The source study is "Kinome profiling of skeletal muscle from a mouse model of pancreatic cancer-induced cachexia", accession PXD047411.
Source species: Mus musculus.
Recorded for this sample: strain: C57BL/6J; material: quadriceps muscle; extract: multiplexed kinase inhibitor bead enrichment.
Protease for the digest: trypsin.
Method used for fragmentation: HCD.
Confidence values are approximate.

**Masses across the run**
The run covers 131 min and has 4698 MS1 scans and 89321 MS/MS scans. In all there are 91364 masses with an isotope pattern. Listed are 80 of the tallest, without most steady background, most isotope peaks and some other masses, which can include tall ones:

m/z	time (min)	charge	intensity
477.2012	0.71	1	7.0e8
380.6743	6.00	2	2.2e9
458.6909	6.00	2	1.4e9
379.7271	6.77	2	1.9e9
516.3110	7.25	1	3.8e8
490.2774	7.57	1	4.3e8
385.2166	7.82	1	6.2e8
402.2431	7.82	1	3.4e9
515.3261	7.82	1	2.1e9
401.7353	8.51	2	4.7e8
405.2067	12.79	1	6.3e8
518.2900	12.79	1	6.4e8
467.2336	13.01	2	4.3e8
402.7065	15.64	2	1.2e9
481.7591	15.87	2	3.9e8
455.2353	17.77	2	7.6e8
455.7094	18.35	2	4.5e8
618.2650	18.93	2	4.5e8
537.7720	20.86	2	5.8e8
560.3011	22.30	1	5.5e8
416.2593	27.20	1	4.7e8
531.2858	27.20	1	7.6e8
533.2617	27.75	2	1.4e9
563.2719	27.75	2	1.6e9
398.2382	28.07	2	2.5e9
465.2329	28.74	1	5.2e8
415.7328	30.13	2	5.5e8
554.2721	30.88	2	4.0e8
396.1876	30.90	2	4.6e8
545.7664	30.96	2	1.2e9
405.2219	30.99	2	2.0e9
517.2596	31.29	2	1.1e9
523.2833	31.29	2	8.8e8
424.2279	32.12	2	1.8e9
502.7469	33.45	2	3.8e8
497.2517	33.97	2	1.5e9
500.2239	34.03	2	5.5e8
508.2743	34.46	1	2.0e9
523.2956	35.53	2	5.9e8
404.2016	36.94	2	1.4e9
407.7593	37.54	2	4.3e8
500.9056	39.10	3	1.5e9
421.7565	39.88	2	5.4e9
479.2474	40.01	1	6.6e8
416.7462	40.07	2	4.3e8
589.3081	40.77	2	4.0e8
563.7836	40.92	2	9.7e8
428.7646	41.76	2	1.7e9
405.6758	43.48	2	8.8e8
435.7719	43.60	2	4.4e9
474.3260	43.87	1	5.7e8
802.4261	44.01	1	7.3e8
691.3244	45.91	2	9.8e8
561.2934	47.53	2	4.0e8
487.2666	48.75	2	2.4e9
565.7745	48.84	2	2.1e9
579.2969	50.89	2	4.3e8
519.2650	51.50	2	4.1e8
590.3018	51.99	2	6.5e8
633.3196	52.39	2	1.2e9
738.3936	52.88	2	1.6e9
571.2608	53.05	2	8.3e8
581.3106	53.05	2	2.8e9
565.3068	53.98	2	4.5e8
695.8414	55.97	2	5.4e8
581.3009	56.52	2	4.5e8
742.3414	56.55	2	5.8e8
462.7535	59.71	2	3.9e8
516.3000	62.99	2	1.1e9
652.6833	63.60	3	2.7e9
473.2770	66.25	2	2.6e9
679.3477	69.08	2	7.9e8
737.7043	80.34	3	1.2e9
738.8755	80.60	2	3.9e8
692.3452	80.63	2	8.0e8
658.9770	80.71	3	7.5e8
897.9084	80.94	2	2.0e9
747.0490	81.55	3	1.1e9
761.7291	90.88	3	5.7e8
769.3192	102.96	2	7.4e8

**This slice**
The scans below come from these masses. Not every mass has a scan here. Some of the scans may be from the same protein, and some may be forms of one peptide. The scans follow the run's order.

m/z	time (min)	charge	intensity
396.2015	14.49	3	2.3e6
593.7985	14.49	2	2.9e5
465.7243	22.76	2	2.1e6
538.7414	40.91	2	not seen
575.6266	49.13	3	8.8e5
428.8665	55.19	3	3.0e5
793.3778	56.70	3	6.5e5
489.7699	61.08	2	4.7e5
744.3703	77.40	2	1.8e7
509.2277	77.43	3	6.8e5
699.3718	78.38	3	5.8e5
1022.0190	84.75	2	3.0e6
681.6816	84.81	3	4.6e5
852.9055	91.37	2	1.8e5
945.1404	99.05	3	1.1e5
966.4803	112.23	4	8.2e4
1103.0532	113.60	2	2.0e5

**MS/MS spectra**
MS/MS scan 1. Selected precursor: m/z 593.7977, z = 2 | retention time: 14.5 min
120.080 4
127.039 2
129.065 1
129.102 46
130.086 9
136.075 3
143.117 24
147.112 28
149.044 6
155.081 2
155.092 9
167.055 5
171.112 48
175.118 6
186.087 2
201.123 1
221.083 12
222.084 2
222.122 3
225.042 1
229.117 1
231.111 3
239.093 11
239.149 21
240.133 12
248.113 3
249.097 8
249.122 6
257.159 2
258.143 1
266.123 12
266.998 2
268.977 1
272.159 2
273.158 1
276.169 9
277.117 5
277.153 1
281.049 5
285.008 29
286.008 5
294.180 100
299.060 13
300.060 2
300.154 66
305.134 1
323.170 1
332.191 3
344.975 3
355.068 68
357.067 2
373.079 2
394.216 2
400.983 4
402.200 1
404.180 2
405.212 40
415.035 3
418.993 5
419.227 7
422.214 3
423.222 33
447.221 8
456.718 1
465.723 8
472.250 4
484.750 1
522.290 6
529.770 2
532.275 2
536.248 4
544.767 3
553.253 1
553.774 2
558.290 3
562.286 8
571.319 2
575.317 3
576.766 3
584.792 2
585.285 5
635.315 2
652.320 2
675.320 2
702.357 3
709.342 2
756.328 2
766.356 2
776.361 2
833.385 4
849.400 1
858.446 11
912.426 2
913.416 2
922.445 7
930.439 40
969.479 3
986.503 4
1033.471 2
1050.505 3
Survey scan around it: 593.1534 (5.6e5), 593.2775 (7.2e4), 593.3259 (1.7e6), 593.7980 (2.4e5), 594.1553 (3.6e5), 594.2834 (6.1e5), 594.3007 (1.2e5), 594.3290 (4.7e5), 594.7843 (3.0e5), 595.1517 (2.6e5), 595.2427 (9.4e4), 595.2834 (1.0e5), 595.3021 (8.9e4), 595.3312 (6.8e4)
Best hit: QKPGTAQWDR (0.90)
Protein: Titin (Ttn, A2ASS6)
Peaks accounted for:
m/z 175.12: y1
m/z 239.15: b2-H2O
m/z 240.13: b2-NH3
m/z 257.16: b2
m/z 456.72: y8-H2O^2
m/z 465.72: y8^2
m/z 529.77: y9^2
m/z 584.79: precursor-H2O^2
m/z 585.29: precursor-NH3^2
m/z 675.32: y5
m/z 776.36: y6
m/z 833.39: y7
m/z 912.43: y8-H2O
m/z 913.42: y8-NH3
m/z 930.44: y8

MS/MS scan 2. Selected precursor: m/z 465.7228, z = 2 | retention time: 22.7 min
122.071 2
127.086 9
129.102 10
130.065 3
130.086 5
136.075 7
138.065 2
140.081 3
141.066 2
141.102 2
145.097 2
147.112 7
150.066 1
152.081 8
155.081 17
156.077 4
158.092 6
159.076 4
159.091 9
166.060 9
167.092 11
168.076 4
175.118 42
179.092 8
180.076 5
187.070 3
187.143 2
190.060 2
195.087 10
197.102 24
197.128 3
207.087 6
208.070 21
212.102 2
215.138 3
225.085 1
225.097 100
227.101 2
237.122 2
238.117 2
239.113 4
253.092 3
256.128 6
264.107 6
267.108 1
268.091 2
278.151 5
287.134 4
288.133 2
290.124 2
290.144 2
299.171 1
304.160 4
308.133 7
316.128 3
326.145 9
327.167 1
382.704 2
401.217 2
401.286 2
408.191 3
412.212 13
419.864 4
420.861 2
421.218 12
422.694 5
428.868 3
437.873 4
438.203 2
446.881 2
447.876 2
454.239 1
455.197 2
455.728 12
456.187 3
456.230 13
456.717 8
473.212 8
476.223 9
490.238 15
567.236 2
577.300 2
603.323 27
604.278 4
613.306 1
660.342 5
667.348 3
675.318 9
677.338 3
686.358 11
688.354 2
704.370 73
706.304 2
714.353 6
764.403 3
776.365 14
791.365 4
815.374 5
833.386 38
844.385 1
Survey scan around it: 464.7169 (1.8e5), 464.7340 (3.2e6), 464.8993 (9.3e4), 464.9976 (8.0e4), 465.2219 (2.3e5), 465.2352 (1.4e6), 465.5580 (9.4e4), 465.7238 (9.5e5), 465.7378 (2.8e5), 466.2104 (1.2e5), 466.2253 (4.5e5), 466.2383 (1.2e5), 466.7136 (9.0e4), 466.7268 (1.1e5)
Relative to scan 1, the neutral mass is about 256.15 Da lighter. Recurring here: scan 1's y1, y5, y6 and y7.
Best hit: PGTAQWDR (0.99)
Protein: Titin (Ttn, A2ASS6)
Peaks accounted for:
m/z 127.09: a2
m/z 155.08: b2
m/z 158.09: y1-NH3
m/z 159.09: immonium W
m/z 175.12: y1
m/z 238.12: b3-H2O
m/z 256.13: b3
m/z 290.14: y2
m/z 299.17: a4
m/z 327.17: b4
m/z 408.19: y7-H2O^2
m/z 456.72: precursor-H2O^2
m/z 476.22: y3
m/z 604.28: y4
m/z 675.32: y5
m/z 776.37: y6
m/z 815.37: y7-H2O
m/z 833.39: y7

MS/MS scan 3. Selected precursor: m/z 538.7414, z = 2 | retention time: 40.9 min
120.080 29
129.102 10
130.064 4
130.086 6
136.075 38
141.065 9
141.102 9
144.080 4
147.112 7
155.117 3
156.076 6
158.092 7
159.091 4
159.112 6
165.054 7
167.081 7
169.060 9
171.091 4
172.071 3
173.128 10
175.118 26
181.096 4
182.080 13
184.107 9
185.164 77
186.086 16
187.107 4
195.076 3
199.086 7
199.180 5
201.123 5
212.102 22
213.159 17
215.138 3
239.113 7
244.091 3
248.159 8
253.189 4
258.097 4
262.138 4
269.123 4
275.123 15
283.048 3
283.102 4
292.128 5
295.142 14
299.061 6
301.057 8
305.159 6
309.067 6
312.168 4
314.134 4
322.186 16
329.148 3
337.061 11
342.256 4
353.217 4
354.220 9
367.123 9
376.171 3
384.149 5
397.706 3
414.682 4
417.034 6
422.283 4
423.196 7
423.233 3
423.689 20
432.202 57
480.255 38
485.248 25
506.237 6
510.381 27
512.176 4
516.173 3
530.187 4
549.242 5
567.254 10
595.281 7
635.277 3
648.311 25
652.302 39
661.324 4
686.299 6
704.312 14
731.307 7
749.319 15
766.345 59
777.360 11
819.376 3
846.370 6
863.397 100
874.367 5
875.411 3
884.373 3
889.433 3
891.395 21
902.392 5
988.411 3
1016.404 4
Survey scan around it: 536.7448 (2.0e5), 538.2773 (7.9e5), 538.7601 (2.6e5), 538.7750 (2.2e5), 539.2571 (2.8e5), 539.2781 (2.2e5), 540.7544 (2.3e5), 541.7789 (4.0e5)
Best hit: ANNEYYFR (0.99)
Protein: Titin (Ttn, A2ASS6)
Peaks accounted for:
m/z 120.08: immonium F
m/z 136.08: immonium Y
m/z 158.09: a2
m/z 169.06: b2-NH3
m/z 175.12: y1
m/z 186.09: b2
m/z 283.10: b3-NH3
m/z 305.16: y2-NH3
m/z 322.19: y2
m/z 485.25: y3
m/z 648.31: y4
m/z 777.36: y5
m/z 874.37: y6-NH3
m/z 891.40: y6
m/z 988.41: y7-NH3

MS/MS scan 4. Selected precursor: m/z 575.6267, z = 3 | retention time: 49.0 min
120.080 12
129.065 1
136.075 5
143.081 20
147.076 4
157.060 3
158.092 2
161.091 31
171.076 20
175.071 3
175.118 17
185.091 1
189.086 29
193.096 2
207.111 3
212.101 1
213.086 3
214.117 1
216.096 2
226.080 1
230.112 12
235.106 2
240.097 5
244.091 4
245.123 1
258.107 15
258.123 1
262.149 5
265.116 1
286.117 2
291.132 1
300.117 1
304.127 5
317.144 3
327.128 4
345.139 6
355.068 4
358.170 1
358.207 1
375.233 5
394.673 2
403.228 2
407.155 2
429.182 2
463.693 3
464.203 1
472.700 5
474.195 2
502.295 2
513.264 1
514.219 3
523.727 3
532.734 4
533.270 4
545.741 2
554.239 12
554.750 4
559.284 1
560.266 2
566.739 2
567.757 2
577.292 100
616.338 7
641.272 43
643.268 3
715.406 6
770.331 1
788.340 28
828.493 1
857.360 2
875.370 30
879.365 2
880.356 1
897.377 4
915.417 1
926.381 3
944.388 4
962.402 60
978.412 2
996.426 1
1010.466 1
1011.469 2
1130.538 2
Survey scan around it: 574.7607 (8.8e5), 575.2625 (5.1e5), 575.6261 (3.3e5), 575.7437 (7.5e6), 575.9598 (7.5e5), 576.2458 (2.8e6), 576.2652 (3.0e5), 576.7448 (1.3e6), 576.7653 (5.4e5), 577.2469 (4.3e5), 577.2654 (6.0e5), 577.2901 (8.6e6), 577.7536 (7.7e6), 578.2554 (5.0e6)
Best hit: NSSGHAQGSAIVNVLDR (0.90)
Protein: Titin (Ttn, A2ASS6)
Peaks accounted for:
m/z 158.09: y1-NH3
m/z 175.12: y1
m/z 358.21: y6^2
m/z 403.23: y3
m/z 502.30: y4
m/z 616.34: y5
m/z 715.41: y6
m/z 828.49: y7
m/z 879.37: b10-H2O
m/z 880.36: b10-NH3
m/z 897.38: b10
m/z 1010.47: b11
m/z 1011.47: b11 isotope

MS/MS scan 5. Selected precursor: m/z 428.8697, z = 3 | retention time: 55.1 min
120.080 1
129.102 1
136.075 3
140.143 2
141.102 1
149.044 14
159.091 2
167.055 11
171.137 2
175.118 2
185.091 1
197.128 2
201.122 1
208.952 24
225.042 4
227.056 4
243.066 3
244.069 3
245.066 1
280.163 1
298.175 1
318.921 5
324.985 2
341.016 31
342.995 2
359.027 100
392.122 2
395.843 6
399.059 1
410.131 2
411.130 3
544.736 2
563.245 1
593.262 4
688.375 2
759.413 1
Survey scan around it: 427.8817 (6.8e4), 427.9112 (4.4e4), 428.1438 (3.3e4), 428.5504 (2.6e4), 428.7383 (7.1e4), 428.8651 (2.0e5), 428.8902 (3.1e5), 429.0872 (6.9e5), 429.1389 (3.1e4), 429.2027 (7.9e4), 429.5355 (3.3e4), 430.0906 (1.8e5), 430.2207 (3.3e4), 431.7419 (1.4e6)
Best hit: unidentified

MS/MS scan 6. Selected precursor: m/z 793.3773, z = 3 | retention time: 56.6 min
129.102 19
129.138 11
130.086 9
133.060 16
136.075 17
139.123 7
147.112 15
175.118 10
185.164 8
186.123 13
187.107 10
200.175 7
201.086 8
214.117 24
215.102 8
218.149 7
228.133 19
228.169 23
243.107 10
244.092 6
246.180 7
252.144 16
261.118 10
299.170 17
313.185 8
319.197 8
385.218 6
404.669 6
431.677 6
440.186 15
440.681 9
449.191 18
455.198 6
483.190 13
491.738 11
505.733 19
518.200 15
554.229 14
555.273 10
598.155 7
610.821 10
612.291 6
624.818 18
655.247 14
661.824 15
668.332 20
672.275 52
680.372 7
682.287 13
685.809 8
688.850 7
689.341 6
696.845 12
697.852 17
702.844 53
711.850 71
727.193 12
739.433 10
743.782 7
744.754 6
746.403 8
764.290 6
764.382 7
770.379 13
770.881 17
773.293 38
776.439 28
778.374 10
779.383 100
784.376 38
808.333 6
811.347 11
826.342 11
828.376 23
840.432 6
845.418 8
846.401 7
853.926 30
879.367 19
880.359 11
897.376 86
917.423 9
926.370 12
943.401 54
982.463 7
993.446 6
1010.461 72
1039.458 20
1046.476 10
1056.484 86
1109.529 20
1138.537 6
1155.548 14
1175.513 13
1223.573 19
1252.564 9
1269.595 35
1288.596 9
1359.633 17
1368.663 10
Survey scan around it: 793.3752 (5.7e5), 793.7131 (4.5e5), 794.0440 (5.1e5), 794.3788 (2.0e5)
Relative to scan 4, the neutral mass is about 653.25 Da heavier. The peaks in common include that scan's b10 and b11. Moved by the same mass: that scan's y1 to 828.38 (y7 here), y3 to 1056.48 (y9 here), y4 to 1155.55 (y10 here), y5 to 1269.60 (y11 here), y6 to 1368.66 (y12 here).
Best hit: NSSGHAQGSAIVNVLDRPGPC(cam)QN (0.99)
Protein: Titin (Ttn, A2ASS6)
Peaks accounted for:
m/z 133.06: y1
m/z 186.12: int(VN-CO)
m/z 214.12: int(VN)
m/z 243.11: y2-H2O
m/z 244.09: y2-NH3
m/z 261.12: y2
m/z 313.19: int(VNV)
m/z 385.22: int(LDR)
m/z 404.67: b9-H2O^2
m/z 440.19: b10-H2O^2
m/z 440.68: b10-NH3^2
m/z 449.19: b10^2
m/z 455.20: a5
m/z 483.19: b5
m/z 505.73: b11^2
m/z 518.20: y4
m/z 554.23: b6
m/z 555.27: b12^2
m/z 612.29: b13^2
m/z 655.25: y6-NH3
m/z 661.82: b14^2
m/z 672.28: y6
m/z 682.29: b7
m/z 808.33: b9-H2O
m/z 811.35: y7-NH3
m/z 826.34: b9
m/z 828.38: y7
m/z 845.42: b17-NH3^2
m/z 853.93: b17^2
m/z 879.37: b10-H2O
m/z 880.36: b10-NH3
m/z 897.38: b10
m/z 926.37: y8-NH3
m/z 943.40: y8
m/z 982.46: a11
m/z 1010.46: b11
m/z 1039.46: y9-NH3
m/z 1056.48: y9
m/z 1109.53: b12
m/z 1155.55: y10
m/z 1223.57: b13
m/z 1252.56: y11-NH3
m/z 1269.60: y11
m/z 1368.66: y12

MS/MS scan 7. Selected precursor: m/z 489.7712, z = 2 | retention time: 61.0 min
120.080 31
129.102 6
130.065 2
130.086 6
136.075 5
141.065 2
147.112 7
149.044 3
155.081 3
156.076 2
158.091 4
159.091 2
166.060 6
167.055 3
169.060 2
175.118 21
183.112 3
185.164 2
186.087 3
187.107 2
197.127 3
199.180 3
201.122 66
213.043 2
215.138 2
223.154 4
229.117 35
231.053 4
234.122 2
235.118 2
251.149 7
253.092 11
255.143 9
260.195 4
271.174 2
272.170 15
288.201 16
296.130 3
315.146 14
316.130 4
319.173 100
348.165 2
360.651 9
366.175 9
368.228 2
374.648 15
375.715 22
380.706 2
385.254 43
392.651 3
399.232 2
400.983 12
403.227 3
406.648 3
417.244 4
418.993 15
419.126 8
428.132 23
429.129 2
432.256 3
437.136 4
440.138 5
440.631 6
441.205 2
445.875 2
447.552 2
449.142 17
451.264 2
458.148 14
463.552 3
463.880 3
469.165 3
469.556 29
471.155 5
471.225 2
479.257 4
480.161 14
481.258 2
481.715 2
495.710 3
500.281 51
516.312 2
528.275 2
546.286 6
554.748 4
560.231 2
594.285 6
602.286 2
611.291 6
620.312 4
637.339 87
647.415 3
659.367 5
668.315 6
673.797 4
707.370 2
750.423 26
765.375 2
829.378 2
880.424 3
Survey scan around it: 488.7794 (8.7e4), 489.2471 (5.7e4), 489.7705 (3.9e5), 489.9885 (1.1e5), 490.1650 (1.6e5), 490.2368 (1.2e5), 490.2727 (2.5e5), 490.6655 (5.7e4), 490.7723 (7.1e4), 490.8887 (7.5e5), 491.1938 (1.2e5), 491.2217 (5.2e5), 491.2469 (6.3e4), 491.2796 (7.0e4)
Best hit: DLIHDLPR (0.99)
Protein: Titin (Ttn, A2ASS6)
Peaks accounted for:
m/z 158.09: y1-NH3
m/z 175.12: y1
m/z 201.12: a2
m/z 223.15: int(IH-CO)
m/z 229.12: b2
m/z 251.15: int(IH)
m/z 253.09: int(HD)
m/z 255.14: y2-NH3
m/z 272.17: y2
m/z 319.17: y5^2
m/z 366.18: int(IHD)
m/z 368.23: y3-NH3
m/z 375.72: y6^2
m/z 385.25: y3
m/z 432.26: y7^2
m/z 451.26: a4
m/z 479.26: b4
m/z 481.26: precursor-NH3^2
m/z 500.28: y4
m/z 594.29: b5
m/z 620.31: y5-NH3
m/z 637.34: y5
m/z 707.37: b6
m/z 750.42: y6

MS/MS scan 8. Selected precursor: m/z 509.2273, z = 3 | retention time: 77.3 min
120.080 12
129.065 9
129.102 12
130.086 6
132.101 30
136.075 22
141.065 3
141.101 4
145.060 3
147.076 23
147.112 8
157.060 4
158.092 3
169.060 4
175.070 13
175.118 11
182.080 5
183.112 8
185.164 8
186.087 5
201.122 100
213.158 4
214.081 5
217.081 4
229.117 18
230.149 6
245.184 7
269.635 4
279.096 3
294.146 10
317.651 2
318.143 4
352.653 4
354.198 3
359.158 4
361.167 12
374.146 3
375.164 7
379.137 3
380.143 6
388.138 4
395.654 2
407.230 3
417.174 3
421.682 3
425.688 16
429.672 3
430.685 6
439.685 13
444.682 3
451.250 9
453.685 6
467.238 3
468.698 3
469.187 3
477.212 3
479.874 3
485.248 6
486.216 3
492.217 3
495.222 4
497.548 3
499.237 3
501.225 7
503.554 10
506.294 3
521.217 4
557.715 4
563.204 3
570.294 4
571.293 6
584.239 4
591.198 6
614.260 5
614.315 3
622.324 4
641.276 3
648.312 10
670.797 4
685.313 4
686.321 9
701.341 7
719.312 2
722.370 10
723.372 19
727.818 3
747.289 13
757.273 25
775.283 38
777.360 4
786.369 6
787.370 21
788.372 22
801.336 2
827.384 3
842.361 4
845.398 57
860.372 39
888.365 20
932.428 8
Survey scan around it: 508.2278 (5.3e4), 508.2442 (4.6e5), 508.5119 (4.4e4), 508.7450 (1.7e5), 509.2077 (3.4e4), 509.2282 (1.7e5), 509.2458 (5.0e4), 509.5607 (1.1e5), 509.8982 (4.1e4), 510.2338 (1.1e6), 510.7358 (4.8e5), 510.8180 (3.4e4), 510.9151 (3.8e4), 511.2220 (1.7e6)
Relative to scan 3, this peptide measures about 449.19 Da heavier. Recurring here: scan 3's b2, y1, y3 and y4.
Best hit: ANLLANNEYYFR, carrying a calcium ion in place of two protons (+37.947 Da) at an undetermined site (0.75)
Protein: Titin (Ttn, A2ASS6), if the peptide is right
Peaks accounted for:
m/z 120.08: immonium F
m/z 136.08: immonium Y
m/z 158.09: a2
m/z 169.06: b2-NH3
m/z 175.12: y1
m/z 186.09: b2
m/z 467.24: y3-H2O
m/z 485.25: y3
m/z 503.55: precursor-NH3^3
m/z 557.72: y8^2
m/z 614.26: y9^2
m/z 648.31: y4
m/z 670.80: y10^2
m/z 719.31: y11-NH3^2
m/z 727.82: y11^2

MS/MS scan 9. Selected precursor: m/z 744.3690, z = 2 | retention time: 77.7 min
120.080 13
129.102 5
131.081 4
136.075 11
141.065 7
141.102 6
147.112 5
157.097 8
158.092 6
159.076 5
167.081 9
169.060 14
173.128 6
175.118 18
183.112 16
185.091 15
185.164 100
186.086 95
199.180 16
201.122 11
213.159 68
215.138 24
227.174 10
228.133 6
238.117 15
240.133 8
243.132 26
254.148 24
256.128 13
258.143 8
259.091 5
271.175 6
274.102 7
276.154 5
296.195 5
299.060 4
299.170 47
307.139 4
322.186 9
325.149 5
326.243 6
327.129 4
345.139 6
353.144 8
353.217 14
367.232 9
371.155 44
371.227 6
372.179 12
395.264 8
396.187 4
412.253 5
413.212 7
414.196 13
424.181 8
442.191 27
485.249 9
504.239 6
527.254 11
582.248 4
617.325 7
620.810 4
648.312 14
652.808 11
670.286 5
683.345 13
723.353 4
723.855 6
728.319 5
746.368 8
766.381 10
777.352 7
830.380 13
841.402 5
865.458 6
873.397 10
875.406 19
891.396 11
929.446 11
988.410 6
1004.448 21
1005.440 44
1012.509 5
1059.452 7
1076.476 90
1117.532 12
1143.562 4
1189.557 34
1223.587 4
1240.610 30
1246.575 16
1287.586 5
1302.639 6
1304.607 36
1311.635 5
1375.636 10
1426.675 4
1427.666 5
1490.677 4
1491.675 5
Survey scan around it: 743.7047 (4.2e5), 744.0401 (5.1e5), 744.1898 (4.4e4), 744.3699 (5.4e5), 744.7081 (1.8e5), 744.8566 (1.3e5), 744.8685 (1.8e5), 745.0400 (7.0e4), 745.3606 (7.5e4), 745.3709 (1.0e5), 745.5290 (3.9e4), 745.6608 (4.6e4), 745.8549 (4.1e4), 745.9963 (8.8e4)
Against scan 3, this peptide measures about 411.26 Da heavier. Recurring here: scan 3's b2, y1, y2, y3, y4, y5 and y6.
Best hit: ANLLANNEYYFR (0.99)
Protein: Titin (Ttn, A2ASS6)
Peaks accounted for:
m/z 120.08: immonium F
m/z 136.08: immonium Y
m/z 158.09: a2
m/z 169.06: b2-NH3
m/z 175.12: y1
m/z 186.09: b2
m/z 271.18: a3
m/z 299.17: b3
m/z 322.19: y2
m/z 412.25: b4
m/z 413.21: int(LANN)
m/z 485.25: y3
m/z 648.31: y4
m/z 777.35: y5
m/z 891.40: y6
m/z 988.41: y7-NH3
m/z 1005.44: y7
m/z 1059.45: y8-NH3
m/z 1076.48: y8
m/z 1189.56: y9
m/z 1302.64: y10
Probably mixed in: IEELEEEIEAER/2 at m/z 744.86, with b2 243.13, y4 504.24, y5 617.33, y6 746.37, y7 875.41, y8 1004.45, y9 1117.53, y10 1246.58

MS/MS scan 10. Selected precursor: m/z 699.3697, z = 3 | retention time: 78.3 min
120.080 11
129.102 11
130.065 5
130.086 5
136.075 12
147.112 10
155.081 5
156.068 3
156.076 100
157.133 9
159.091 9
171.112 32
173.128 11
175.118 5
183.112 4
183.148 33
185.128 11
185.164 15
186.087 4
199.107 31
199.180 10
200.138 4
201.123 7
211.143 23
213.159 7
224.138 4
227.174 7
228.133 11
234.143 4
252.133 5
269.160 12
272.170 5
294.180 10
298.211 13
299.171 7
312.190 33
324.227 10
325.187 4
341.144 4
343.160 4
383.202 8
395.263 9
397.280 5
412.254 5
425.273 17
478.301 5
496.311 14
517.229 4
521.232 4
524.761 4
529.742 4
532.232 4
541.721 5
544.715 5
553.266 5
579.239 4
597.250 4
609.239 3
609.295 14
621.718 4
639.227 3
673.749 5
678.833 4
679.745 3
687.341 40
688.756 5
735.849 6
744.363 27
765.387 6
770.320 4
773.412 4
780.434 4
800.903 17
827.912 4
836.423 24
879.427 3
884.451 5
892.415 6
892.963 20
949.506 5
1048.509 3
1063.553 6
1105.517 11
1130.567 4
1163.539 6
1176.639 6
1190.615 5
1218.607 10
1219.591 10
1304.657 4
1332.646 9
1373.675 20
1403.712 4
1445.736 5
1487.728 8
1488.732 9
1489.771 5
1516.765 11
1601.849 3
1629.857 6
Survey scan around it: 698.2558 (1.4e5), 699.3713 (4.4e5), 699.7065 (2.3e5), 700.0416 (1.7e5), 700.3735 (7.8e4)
Best hit: TPILAINPIDRPGEPENLH (0.99)
Protein: Titin (Ttn, A2ASS6)
Peaks accounted for:
m/z 155.08: int(PG)
m/z 156.08: y1
m/z 157.13: int(LA-CO)
m/z 171.11: a2
m/z 183.15: int(PI-CO)
m/z 185.13: int(LA)
m/z 199.11: b2
m/z 199.18: int(IL-CO)
m/z 200.14: int(IN-CO)
m/z 211.14: int(PI)
m/z 227.17: int(IL)
m/z 228.13: int(IN)
m/z 269.16: y2
m/z 294.18: b3-H2O
m/z 298.21: int(ILA)
m/z 299.17: int(AIN)
m/z 312.19: b3
m/z 324.23: int(PIL)
m/z 325.19: int(INP)
m/z 341.14: int(PEN)
m/z 383.20: y3
m/z 395.26: int(PILA)
m/z 397.28: a4
m/z 412.25: int(LAIN)
m/z 425.27: b4
m/z 478.30: b5-H2O
m/z 496.31: b5
m/z 524.76: y9^2
m/z 609.30: y5
m/z 678.83: y12-NH3^2
m/z 687.34: y12^2
m/z 735.85: y13-NH3^2
m/z 744.36: y13^2
m/z 800.90: y14^2
m/z 827.91: y15-NH3^2
m/z 836.42: y15^2
m/z 884.45: y16-NH3^2
m/z 892.42: y8
m/z 892.96: y16^2
m/z 949.51: y17^2
m/z 1048.51: y9
m/z 1163.54: y10
m/z 1373.68: y12
m/z 1487.73: y13
m/z 1488.73: y13 isotope

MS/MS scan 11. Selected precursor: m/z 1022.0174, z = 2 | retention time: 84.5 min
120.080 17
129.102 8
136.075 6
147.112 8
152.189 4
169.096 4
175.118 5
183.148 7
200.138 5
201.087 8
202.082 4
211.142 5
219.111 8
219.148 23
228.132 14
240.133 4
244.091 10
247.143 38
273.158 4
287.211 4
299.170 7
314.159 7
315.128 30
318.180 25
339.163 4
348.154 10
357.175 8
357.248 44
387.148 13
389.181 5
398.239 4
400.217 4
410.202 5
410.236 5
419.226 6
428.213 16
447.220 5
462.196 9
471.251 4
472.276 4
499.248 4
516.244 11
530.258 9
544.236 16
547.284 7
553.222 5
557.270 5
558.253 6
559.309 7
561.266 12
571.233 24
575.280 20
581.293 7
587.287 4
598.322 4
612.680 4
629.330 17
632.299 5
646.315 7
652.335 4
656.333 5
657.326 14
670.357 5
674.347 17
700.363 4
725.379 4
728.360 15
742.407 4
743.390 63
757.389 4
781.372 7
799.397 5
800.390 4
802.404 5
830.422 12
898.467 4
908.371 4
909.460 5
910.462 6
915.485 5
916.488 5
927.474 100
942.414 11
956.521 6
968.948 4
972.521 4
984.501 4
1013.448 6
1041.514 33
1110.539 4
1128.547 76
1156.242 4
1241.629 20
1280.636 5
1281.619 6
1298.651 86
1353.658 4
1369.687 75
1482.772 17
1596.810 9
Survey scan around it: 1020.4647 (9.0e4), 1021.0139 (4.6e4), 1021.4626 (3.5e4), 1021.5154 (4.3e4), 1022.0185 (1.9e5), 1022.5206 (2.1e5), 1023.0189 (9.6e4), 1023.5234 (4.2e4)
Best hit: VFAENLAGLSNPSPSSDPIK (0.99)
Protein: Titin (Ttn, A2ASS6)
Peaks accounted for:
m/z 120.08: immonium F
m/z 129.10: y1-H2O
m/z 147.11: y1
m/z 183.15: int(PI-CO)
m/z 200.14: int(NL-CO)
m/z 201.09: int(AE)
m/z 202.08: int(SN)
m/z 211.14: int(PI)
m/z 219.11: int(FA)
m/z 219.15: a2
m/z 228.13: int(NL)
m/z 244.09: int(EN)
m/z 247.14: b2
m/z 299.17: int(NLA)
m/z 315.13: int(AEN)
m/z 318.18: b3
m/z 339.16: int(ENL-H2O)
m/z 348.15: int(FAE)
m/z 357.18: int(ENL)
m/z 357.25: y3
m/z 387.15: int(PSSD)
m/z 419.23: a4
m/z 428.21: int(AENL)
m/z 447.22: b4
m/z 462.20: int(FAEN)
m/z 472.28: y4
m/z 544.24: b5-NH3
m/z 559.31: y5
m/z 561.27: b5
m/z 571.23: int(PSPSSD)
m/z 656.33: b6-H2O
m/z 657.33: b6-NH3
m/z 674.35: b6
m/z 725.38: y7-H2O
m/z 728.36: b7-NH3
m/z 743.39: y7
m/z 802.40: b8
m/z 830.42: y8
m/z 898.47: b9-NH3
m/z 909.46: y9-H2O
m/z 910.46: y9-H2O isotope
m/z 915.49: b9
m/z 916.49: b9 isotope
m/z 927.47: y9
m/z 984.50: b10-H2O
m/z 1041.51: y10
m/z 1110.54: y11-H2O
m/z 1128.55: y11
m/z 1241.63: y12
m/z 1280.64: y13-H2O
m/z 1281.62: y13-NH3
m/z 1298.65: y13
m/z 1369.69: y14
m/z 1482.77: y15
m/z 1596.81: y16

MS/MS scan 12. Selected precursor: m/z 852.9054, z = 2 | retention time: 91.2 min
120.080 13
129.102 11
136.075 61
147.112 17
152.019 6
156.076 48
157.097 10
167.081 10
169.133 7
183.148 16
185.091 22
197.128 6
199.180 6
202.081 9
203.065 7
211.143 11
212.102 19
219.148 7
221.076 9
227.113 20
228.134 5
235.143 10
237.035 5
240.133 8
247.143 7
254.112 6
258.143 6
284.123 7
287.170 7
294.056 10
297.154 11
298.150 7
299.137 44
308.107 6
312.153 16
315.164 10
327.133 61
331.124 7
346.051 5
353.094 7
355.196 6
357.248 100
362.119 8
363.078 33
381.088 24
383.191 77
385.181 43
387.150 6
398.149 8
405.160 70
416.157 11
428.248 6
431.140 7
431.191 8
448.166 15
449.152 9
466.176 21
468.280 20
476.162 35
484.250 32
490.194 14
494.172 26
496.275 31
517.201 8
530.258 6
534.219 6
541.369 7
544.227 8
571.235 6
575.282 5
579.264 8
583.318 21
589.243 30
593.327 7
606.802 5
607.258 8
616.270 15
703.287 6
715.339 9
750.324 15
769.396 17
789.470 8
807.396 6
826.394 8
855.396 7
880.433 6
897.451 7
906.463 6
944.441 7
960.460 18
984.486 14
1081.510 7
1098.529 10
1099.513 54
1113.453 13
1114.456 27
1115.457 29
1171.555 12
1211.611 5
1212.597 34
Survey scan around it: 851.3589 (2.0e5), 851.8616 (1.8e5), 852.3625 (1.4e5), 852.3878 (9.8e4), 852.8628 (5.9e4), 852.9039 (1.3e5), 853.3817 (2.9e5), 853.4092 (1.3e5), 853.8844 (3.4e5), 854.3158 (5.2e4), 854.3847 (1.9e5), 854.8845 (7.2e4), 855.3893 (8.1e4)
Compared with scan 11, the neutral mass is about 338.22 Da lighter. Shared peaks include that scan's b2. Moved by the same mass: scan 11's y7 to 405.16 (y4 here), y9 to 589.24 (y6 here), y10 to 703.29 (y7 here).
Best hit: VFAENLAGLSNPSPSSD (0.80)
Protein: Titin (Ttn, A2ASS6), if the peptide is right
Peaks accounted for:
m/z 120.08: immonium F
m/z 203.07: y2-H2O
m/z 219.15: a2
m/z 221.08: y2
m/z 247.14: b2
m/z 308.11: y3
m/z 387.15: y4-H2O
m/z 405.16: y4
m/z 571.24: y6-H2O
m/z 589.24: y6
m/z 703.29: y7

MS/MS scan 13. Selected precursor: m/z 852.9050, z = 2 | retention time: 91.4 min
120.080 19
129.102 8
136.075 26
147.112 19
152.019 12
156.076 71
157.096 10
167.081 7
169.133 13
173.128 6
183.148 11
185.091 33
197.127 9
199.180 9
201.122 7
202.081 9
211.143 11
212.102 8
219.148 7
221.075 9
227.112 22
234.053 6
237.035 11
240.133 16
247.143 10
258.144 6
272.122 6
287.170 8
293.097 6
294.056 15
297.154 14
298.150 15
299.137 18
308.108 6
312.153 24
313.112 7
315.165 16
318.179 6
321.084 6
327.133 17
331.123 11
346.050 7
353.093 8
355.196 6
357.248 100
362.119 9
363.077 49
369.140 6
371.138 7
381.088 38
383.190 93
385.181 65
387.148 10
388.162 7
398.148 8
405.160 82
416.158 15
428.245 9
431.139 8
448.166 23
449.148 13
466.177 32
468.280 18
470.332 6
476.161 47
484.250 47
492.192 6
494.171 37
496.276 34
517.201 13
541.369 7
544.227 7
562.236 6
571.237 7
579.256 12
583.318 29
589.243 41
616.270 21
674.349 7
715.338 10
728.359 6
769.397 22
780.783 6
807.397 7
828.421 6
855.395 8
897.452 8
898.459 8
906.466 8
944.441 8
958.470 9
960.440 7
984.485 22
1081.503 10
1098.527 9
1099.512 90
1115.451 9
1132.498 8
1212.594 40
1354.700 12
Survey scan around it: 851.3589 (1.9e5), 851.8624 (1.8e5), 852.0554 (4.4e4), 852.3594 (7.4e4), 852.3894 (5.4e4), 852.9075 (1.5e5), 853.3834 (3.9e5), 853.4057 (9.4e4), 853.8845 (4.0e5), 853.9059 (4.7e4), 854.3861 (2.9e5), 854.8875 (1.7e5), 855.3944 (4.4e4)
Against scan 11, this peptide measures about 338.22 Da lighter. Recurring here: that scan's b2, b3 and b6. Shifted by that mass: that scan's y7 to 405.16 (y4 here), y8 to 492.19 (y5 here), y9 to 589.24 (y6 here).
Best hit: VFAENLAGLSNPSPSSD (0.90)
Protein: Titin (Ttn, A2ASS6)
Peaks accounted for:
m/z 120.08: immonium F
m/z 219.15: a2
m/z 221.08: y2
m/z 247.14: b2
m/z 308.11: y3
m/z 318.18: b3
m/z 387.15: y4-H2O
m/z 405.16: y4
m/z 492.19: y5
m/z 571.24: y6-H2O
m/z 589.24: y6
m/z 674.35: b6
m/z 728.36: b7-NH3
m/z 898.46: b9-NH3

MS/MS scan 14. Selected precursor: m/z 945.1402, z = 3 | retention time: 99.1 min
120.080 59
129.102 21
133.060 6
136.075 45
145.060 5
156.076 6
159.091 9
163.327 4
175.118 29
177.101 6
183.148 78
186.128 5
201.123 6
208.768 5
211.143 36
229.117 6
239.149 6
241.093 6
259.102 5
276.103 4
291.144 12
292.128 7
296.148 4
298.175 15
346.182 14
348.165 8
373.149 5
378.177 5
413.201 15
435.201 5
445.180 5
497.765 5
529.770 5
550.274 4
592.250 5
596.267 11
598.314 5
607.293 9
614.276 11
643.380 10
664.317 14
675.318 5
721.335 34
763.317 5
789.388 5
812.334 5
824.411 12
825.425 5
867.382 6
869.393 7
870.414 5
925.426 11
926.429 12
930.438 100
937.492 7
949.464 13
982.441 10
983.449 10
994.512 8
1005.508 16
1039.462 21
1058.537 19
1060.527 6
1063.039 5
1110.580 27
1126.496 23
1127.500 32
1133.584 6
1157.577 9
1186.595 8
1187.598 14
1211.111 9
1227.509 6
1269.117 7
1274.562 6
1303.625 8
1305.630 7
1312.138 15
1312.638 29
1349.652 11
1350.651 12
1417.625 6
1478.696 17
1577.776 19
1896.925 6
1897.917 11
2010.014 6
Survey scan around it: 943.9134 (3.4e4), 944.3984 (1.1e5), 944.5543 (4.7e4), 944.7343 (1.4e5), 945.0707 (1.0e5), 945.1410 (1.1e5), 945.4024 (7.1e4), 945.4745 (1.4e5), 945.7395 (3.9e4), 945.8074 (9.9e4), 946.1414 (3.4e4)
Against scan 1, this peptide measures about 1646.82 Da heavier. The peaks in common include scan 1's y1, y5, y8 and y9^2.
Best hit: PLSDGGSPILGYVVEYQKPGTAQWDR (0.99)
Protein: Titin (Ttn, A2ASS6)
Peaks accounted for:
m/z 136.08: immonium Y
m/z 145.06: int(GS)
m/z 159.09: immonium W
m/z 175.12: y1
m/z 183.15: a2
m/z 201.12: int(LS)
m/z 211.14: b2
m/z 229.12: int(VE)
m/z 292.13: int(YQ)
m/z 298.18: b3
m/z 413.20: b4
m/z 529.77: y9^2
m/z 596.27: b7-H2O
m/z 614.28: b7
m/z 643.38: int(PILGYV)
m/z 675.32: y5
m/z 789.39: y13^2
m/z 824.41: b9
m/z 930.44: y8
m/z 937.49: b10
m/z 994.51: b11
m/z 1005.51: y17^2
m/z 1058.54: y9
m/z 1110.58: y19^2
m/z 1157.58: b12
m/z 1186.60: y10
m/z 1211.11: y22^2
m/z 1303.63: y24-NH3^2
m/z 1312.14: y24^2
m/z 1312.64: y24^2 isotope
m/z 1349.65: y11
m/z 1350.65: y11 isotope
m/z 1478.70: y12
m/z 1577.78: y13
m/z 1896.93: y16
m/z 1897.92: y16 isotope
m/z 2010.01: y17

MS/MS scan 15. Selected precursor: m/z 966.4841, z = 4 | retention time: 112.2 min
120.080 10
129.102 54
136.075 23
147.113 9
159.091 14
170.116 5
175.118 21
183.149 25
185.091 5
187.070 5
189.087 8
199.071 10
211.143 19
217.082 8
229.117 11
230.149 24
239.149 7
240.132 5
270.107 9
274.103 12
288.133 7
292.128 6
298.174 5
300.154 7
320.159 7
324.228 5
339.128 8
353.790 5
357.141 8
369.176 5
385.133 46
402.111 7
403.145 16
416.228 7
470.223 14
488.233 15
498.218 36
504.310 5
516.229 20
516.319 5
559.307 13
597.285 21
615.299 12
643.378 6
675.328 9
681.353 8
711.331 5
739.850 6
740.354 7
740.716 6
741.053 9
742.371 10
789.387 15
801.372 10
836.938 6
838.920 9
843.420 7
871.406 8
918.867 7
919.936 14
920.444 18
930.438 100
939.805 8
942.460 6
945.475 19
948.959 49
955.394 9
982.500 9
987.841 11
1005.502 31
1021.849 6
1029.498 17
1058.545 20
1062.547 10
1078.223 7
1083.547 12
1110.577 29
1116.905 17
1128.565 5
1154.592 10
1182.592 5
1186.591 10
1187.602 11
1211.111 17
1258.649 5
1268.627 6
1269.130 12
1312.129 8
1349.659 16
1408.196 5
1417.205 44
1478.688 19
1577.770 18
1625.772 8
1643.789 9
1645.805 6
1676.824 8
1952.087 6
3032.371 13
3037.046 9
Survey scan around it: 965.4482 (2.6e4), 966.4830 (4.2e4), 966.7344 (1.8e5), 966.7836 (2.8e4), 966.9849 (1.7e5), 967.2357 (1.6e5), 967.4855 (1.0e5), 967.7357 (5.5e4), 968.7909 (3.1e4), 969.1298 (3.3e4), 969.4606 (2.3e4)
Against scan 14, the neutral mass is about 1029.51 Da heavier. Recurring here: scan 14's y11, y12, y13, y13^2, y17^2, y19^2, y22^2 and y24^2. Moved by the same mass: scan 14's b7 to 1643.79 (b16 here).
Best hit: ESADLVWTKPLSDGGSPILGYVVEYQKPGTAQWDR (0.99)
Protein: Titin (Ttn, A2ASS6)
Peaks accounted for:
m/z 136.08: immonium Y
m/z 159.09: immonium W
m/z 175.12: y1
m/z 183.15: int(PL-CO)
m/z 185.09: int(SP)
m/z 187.07: int(AD)
m/z 189.09: a2
m/z 199.07: b2-H2O
m/z 211.14: int(PL)
m/z 217.08: b2
m/z 229.12: int(DL)
m/z 230.15: int(TK)
m/z 270.11: b3-H2O
m/z 274.10: int(SAD)
m/z 288.13: int(WT)
m/z 292.13: int(YQ)
m/z 298.17: int(PLS)
m/z 300.15: int(ADL)
m/z 320.16: int(GYV)
m/z 324.23: int(PIL)
m/z 385.13: b4-H2O
m/z 403.15: b4
m/z 416.23: int(WTK)
m/z 470.22: int(PLSDG)
m/z 488.23: a5
m/z 498.22: b5-H2O
m/z 516.23: b5
m/z 597.29: b6-H2O
m/z 615.30: b6
m/z 643.38: int(PILGYV)
m/z 675.33: y5
m/z 739.85: y12^2
m/z 740.35: y12^2 isotope
m/z 740.72: y19^3
m/z 741.05: y19^3 isotope
m/z 789.39: y13^2
m/z 801.37: b7
m/z 838.92: y14^2
m/z 920.44: y15^2
m/z 930.44: y8
m/z 948.96: y16^2
m/z 987.84: y27^3
m/z 1005.50: y17^2
m/z 1058.55: y9
m/z 1083.55: y29^3
m/z 1110.58: y19^2
m/z 1182.59: y21^2
m/z 1186.59: y10
m/z 1187.60: y10 isotope
m/z 1211.11: y22^2
m/z 1268.63: y23^2
m/z 1269.13: y23^2 isotope
m/z 1312.13: y24^2
m/z 1349.66: y11
m/z 1408.20: y26-H2O^2
m/z 1417.21: y26^2
m/z 1478.69: y12
m/z 1577.77: y13
m/z 1625.77: b16-H2O
m/z 1643.79: b16
m/z 1676.82: y14

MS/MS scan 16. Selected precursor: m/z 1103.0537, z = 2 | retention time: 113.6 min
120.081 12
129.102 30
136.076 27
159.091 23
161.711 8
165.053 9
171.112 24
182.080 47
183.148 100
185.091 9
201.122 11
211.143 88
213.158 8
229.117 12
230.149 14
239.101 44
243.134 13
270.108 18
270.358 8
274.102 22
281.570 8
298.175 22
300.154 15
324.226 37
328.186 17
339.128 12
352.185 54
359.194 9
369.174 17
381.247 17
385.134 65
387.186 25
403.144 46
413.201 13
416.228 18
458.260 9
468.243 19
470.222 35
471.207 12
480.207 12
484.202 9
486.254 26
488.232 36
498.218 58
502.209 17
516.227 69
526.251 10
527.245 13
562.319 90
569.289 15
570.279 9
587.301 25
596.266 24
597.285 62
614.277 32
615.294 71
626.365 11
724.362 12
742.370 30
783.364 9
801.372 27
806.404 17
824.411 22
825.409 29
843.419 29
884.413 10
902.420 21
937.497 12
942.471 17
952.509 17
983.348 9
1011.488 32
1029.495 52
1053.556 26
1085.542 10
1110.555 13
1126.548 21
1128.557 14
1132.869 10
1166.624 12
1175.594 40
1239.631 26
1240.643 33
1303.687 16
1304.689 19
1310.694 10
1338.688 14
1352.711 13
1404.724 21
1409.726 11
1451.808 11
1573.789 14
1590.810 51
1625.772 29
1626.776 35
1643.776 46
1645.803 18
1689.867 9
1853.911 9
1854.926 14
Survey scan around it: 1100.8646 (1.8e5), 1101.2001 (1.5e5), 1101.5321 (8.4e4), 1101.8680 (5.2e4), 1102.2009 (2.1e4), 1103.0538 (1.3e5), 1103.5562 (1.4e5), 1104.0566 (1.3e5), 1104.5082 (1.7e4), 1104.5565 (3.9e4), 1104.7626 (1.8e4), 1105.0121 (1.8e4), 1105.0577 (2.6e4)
Compared with scan 15, this peptide measures about 1657.81 Da lighter. The peaks in common include that scan's b4, b5, b6, b7 and b16.
Best hit: ESADLVWTKPLSDGGSPILGY (0.99)
Protein: Titin (Ttn, A2ASS6)
Peaks accounted for:
m/z 136.08: immonium Y
m/z 159.09: immonium W
m/z 171.11: int(LG)
m/z 182.08: y1
m/z 183.15: int(PL-CO)
m/z 185.09: int(SP)
m/z 201.12: int(LS)
m/z 211.14: int(PL)
m/z 213.16: int(LV)
m/z 229.12: int(DL)
m/z 230.15: int(TK)
m/z 239.10: y2
m/z 270.11: b3-H2O
m/z 274.10: int(SAD)
m/z 298.18: int(PLS)
m/z 300.15: int(ADL)
m/z 324.23: int(PIL)
m/z 328.19: int(DLV)
m/z 352.19: y3
m/z 381.25: int(PILG)
m/z 385.13: b4-H2O
m/z 387.19: int(SADL)
m/z 403.14: b4
m/z 413.20: int(PLSD)
m/z 416.23: int(WTK)
m/z 470.22: int(PLSDG)
m/z 488.23: a5
m/z 498.22: b5-H2O
m/z 516.23: b5
m/z 527.25: int(PLSDGG)
m/z 562.32: y5
m/z 587.30: a6
m/z 597.29: b6-H2O
m/z 615.29: b6
m/z 783.36: b7-H2O
m/z 801.37: b7
m/z 884.41: b8-H2O
m/z 902.42: b8
m/z 1175.59: y12
m/z 1240.64: b11
m/z 1303.69: y13
m/z 1304.69: y13 isotope
m/z 1404.72: y14
m/z 1573.79: y15-NH3
m/z 1590.81: y15
m/z 1625.77: b16-H2O
m/z 1626.78: b16-H2O isotope
m/z 1643.78: b16
m/z 1689.87: y16
m/z 1853.91: b18
m/z 1854.93: b18 isotope

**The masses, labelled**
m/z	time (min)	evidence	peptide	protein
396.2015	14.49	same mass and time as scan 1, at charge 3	QKPGTAQWDR	Ttn
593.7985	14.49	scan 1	QKPGTAQWDR	Ttn
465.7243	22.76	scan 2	PGTAQWDR	Ttn
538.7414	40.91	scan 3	ANNEYYFR	Ttn
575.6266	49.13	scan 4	NSSGHAQGSAIVNVLDR	Ttn
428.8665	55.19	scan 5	unknown	-
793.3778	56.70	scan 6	NSSGHAQGSAIVNVLDRPGPC(cam)QN	Ttn
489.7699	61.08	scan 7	DLIHDLPR	Ttn
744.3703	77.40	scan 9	ANLLANNEYYFR	Ttn
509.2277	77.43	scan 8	ANLLANNEYYFR and a calcium ion in place of two protons (+37.947 Da), position not fixed by the fragments (uncertain)	Ttn, if the peptide is right
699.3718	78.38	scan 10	TPILAINPIDRPGEPENLH	Ttn
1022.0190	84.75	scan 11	VFAENLAGLSNPSPSSDPIK	Ttn
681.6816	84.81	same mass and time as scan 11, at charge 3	VFAENLAGLSNPSPSSDPIK	Ttn
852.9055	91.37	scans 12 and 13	VFAENLAGLSNPSPSSD	Ttn
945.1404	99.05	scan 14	PLSDGGSPILGYVVEYQKPGTAQWDR	Ttn
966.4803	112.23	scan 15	ESADLVWTKPLSDGGSPILGYVVEYQKPGTAQWDR	Ttn
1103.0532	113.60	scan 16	ESADLVWTKPLSDGGSPILGY	Ttn

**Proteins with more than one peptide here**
- Scans 1, 2, 3, 4, 6, 7, 9, 10, 11, 13, 14, 15 and 16: 13 peptides of Titin (Ttn, A2ASS6). These scans cover residues 19566-19585, 19607-19641, 19745-19752, 19774-19796, 19851-19862 and 19879-19897 of its 35213 residues. Scans 8 and 12 may belong here too.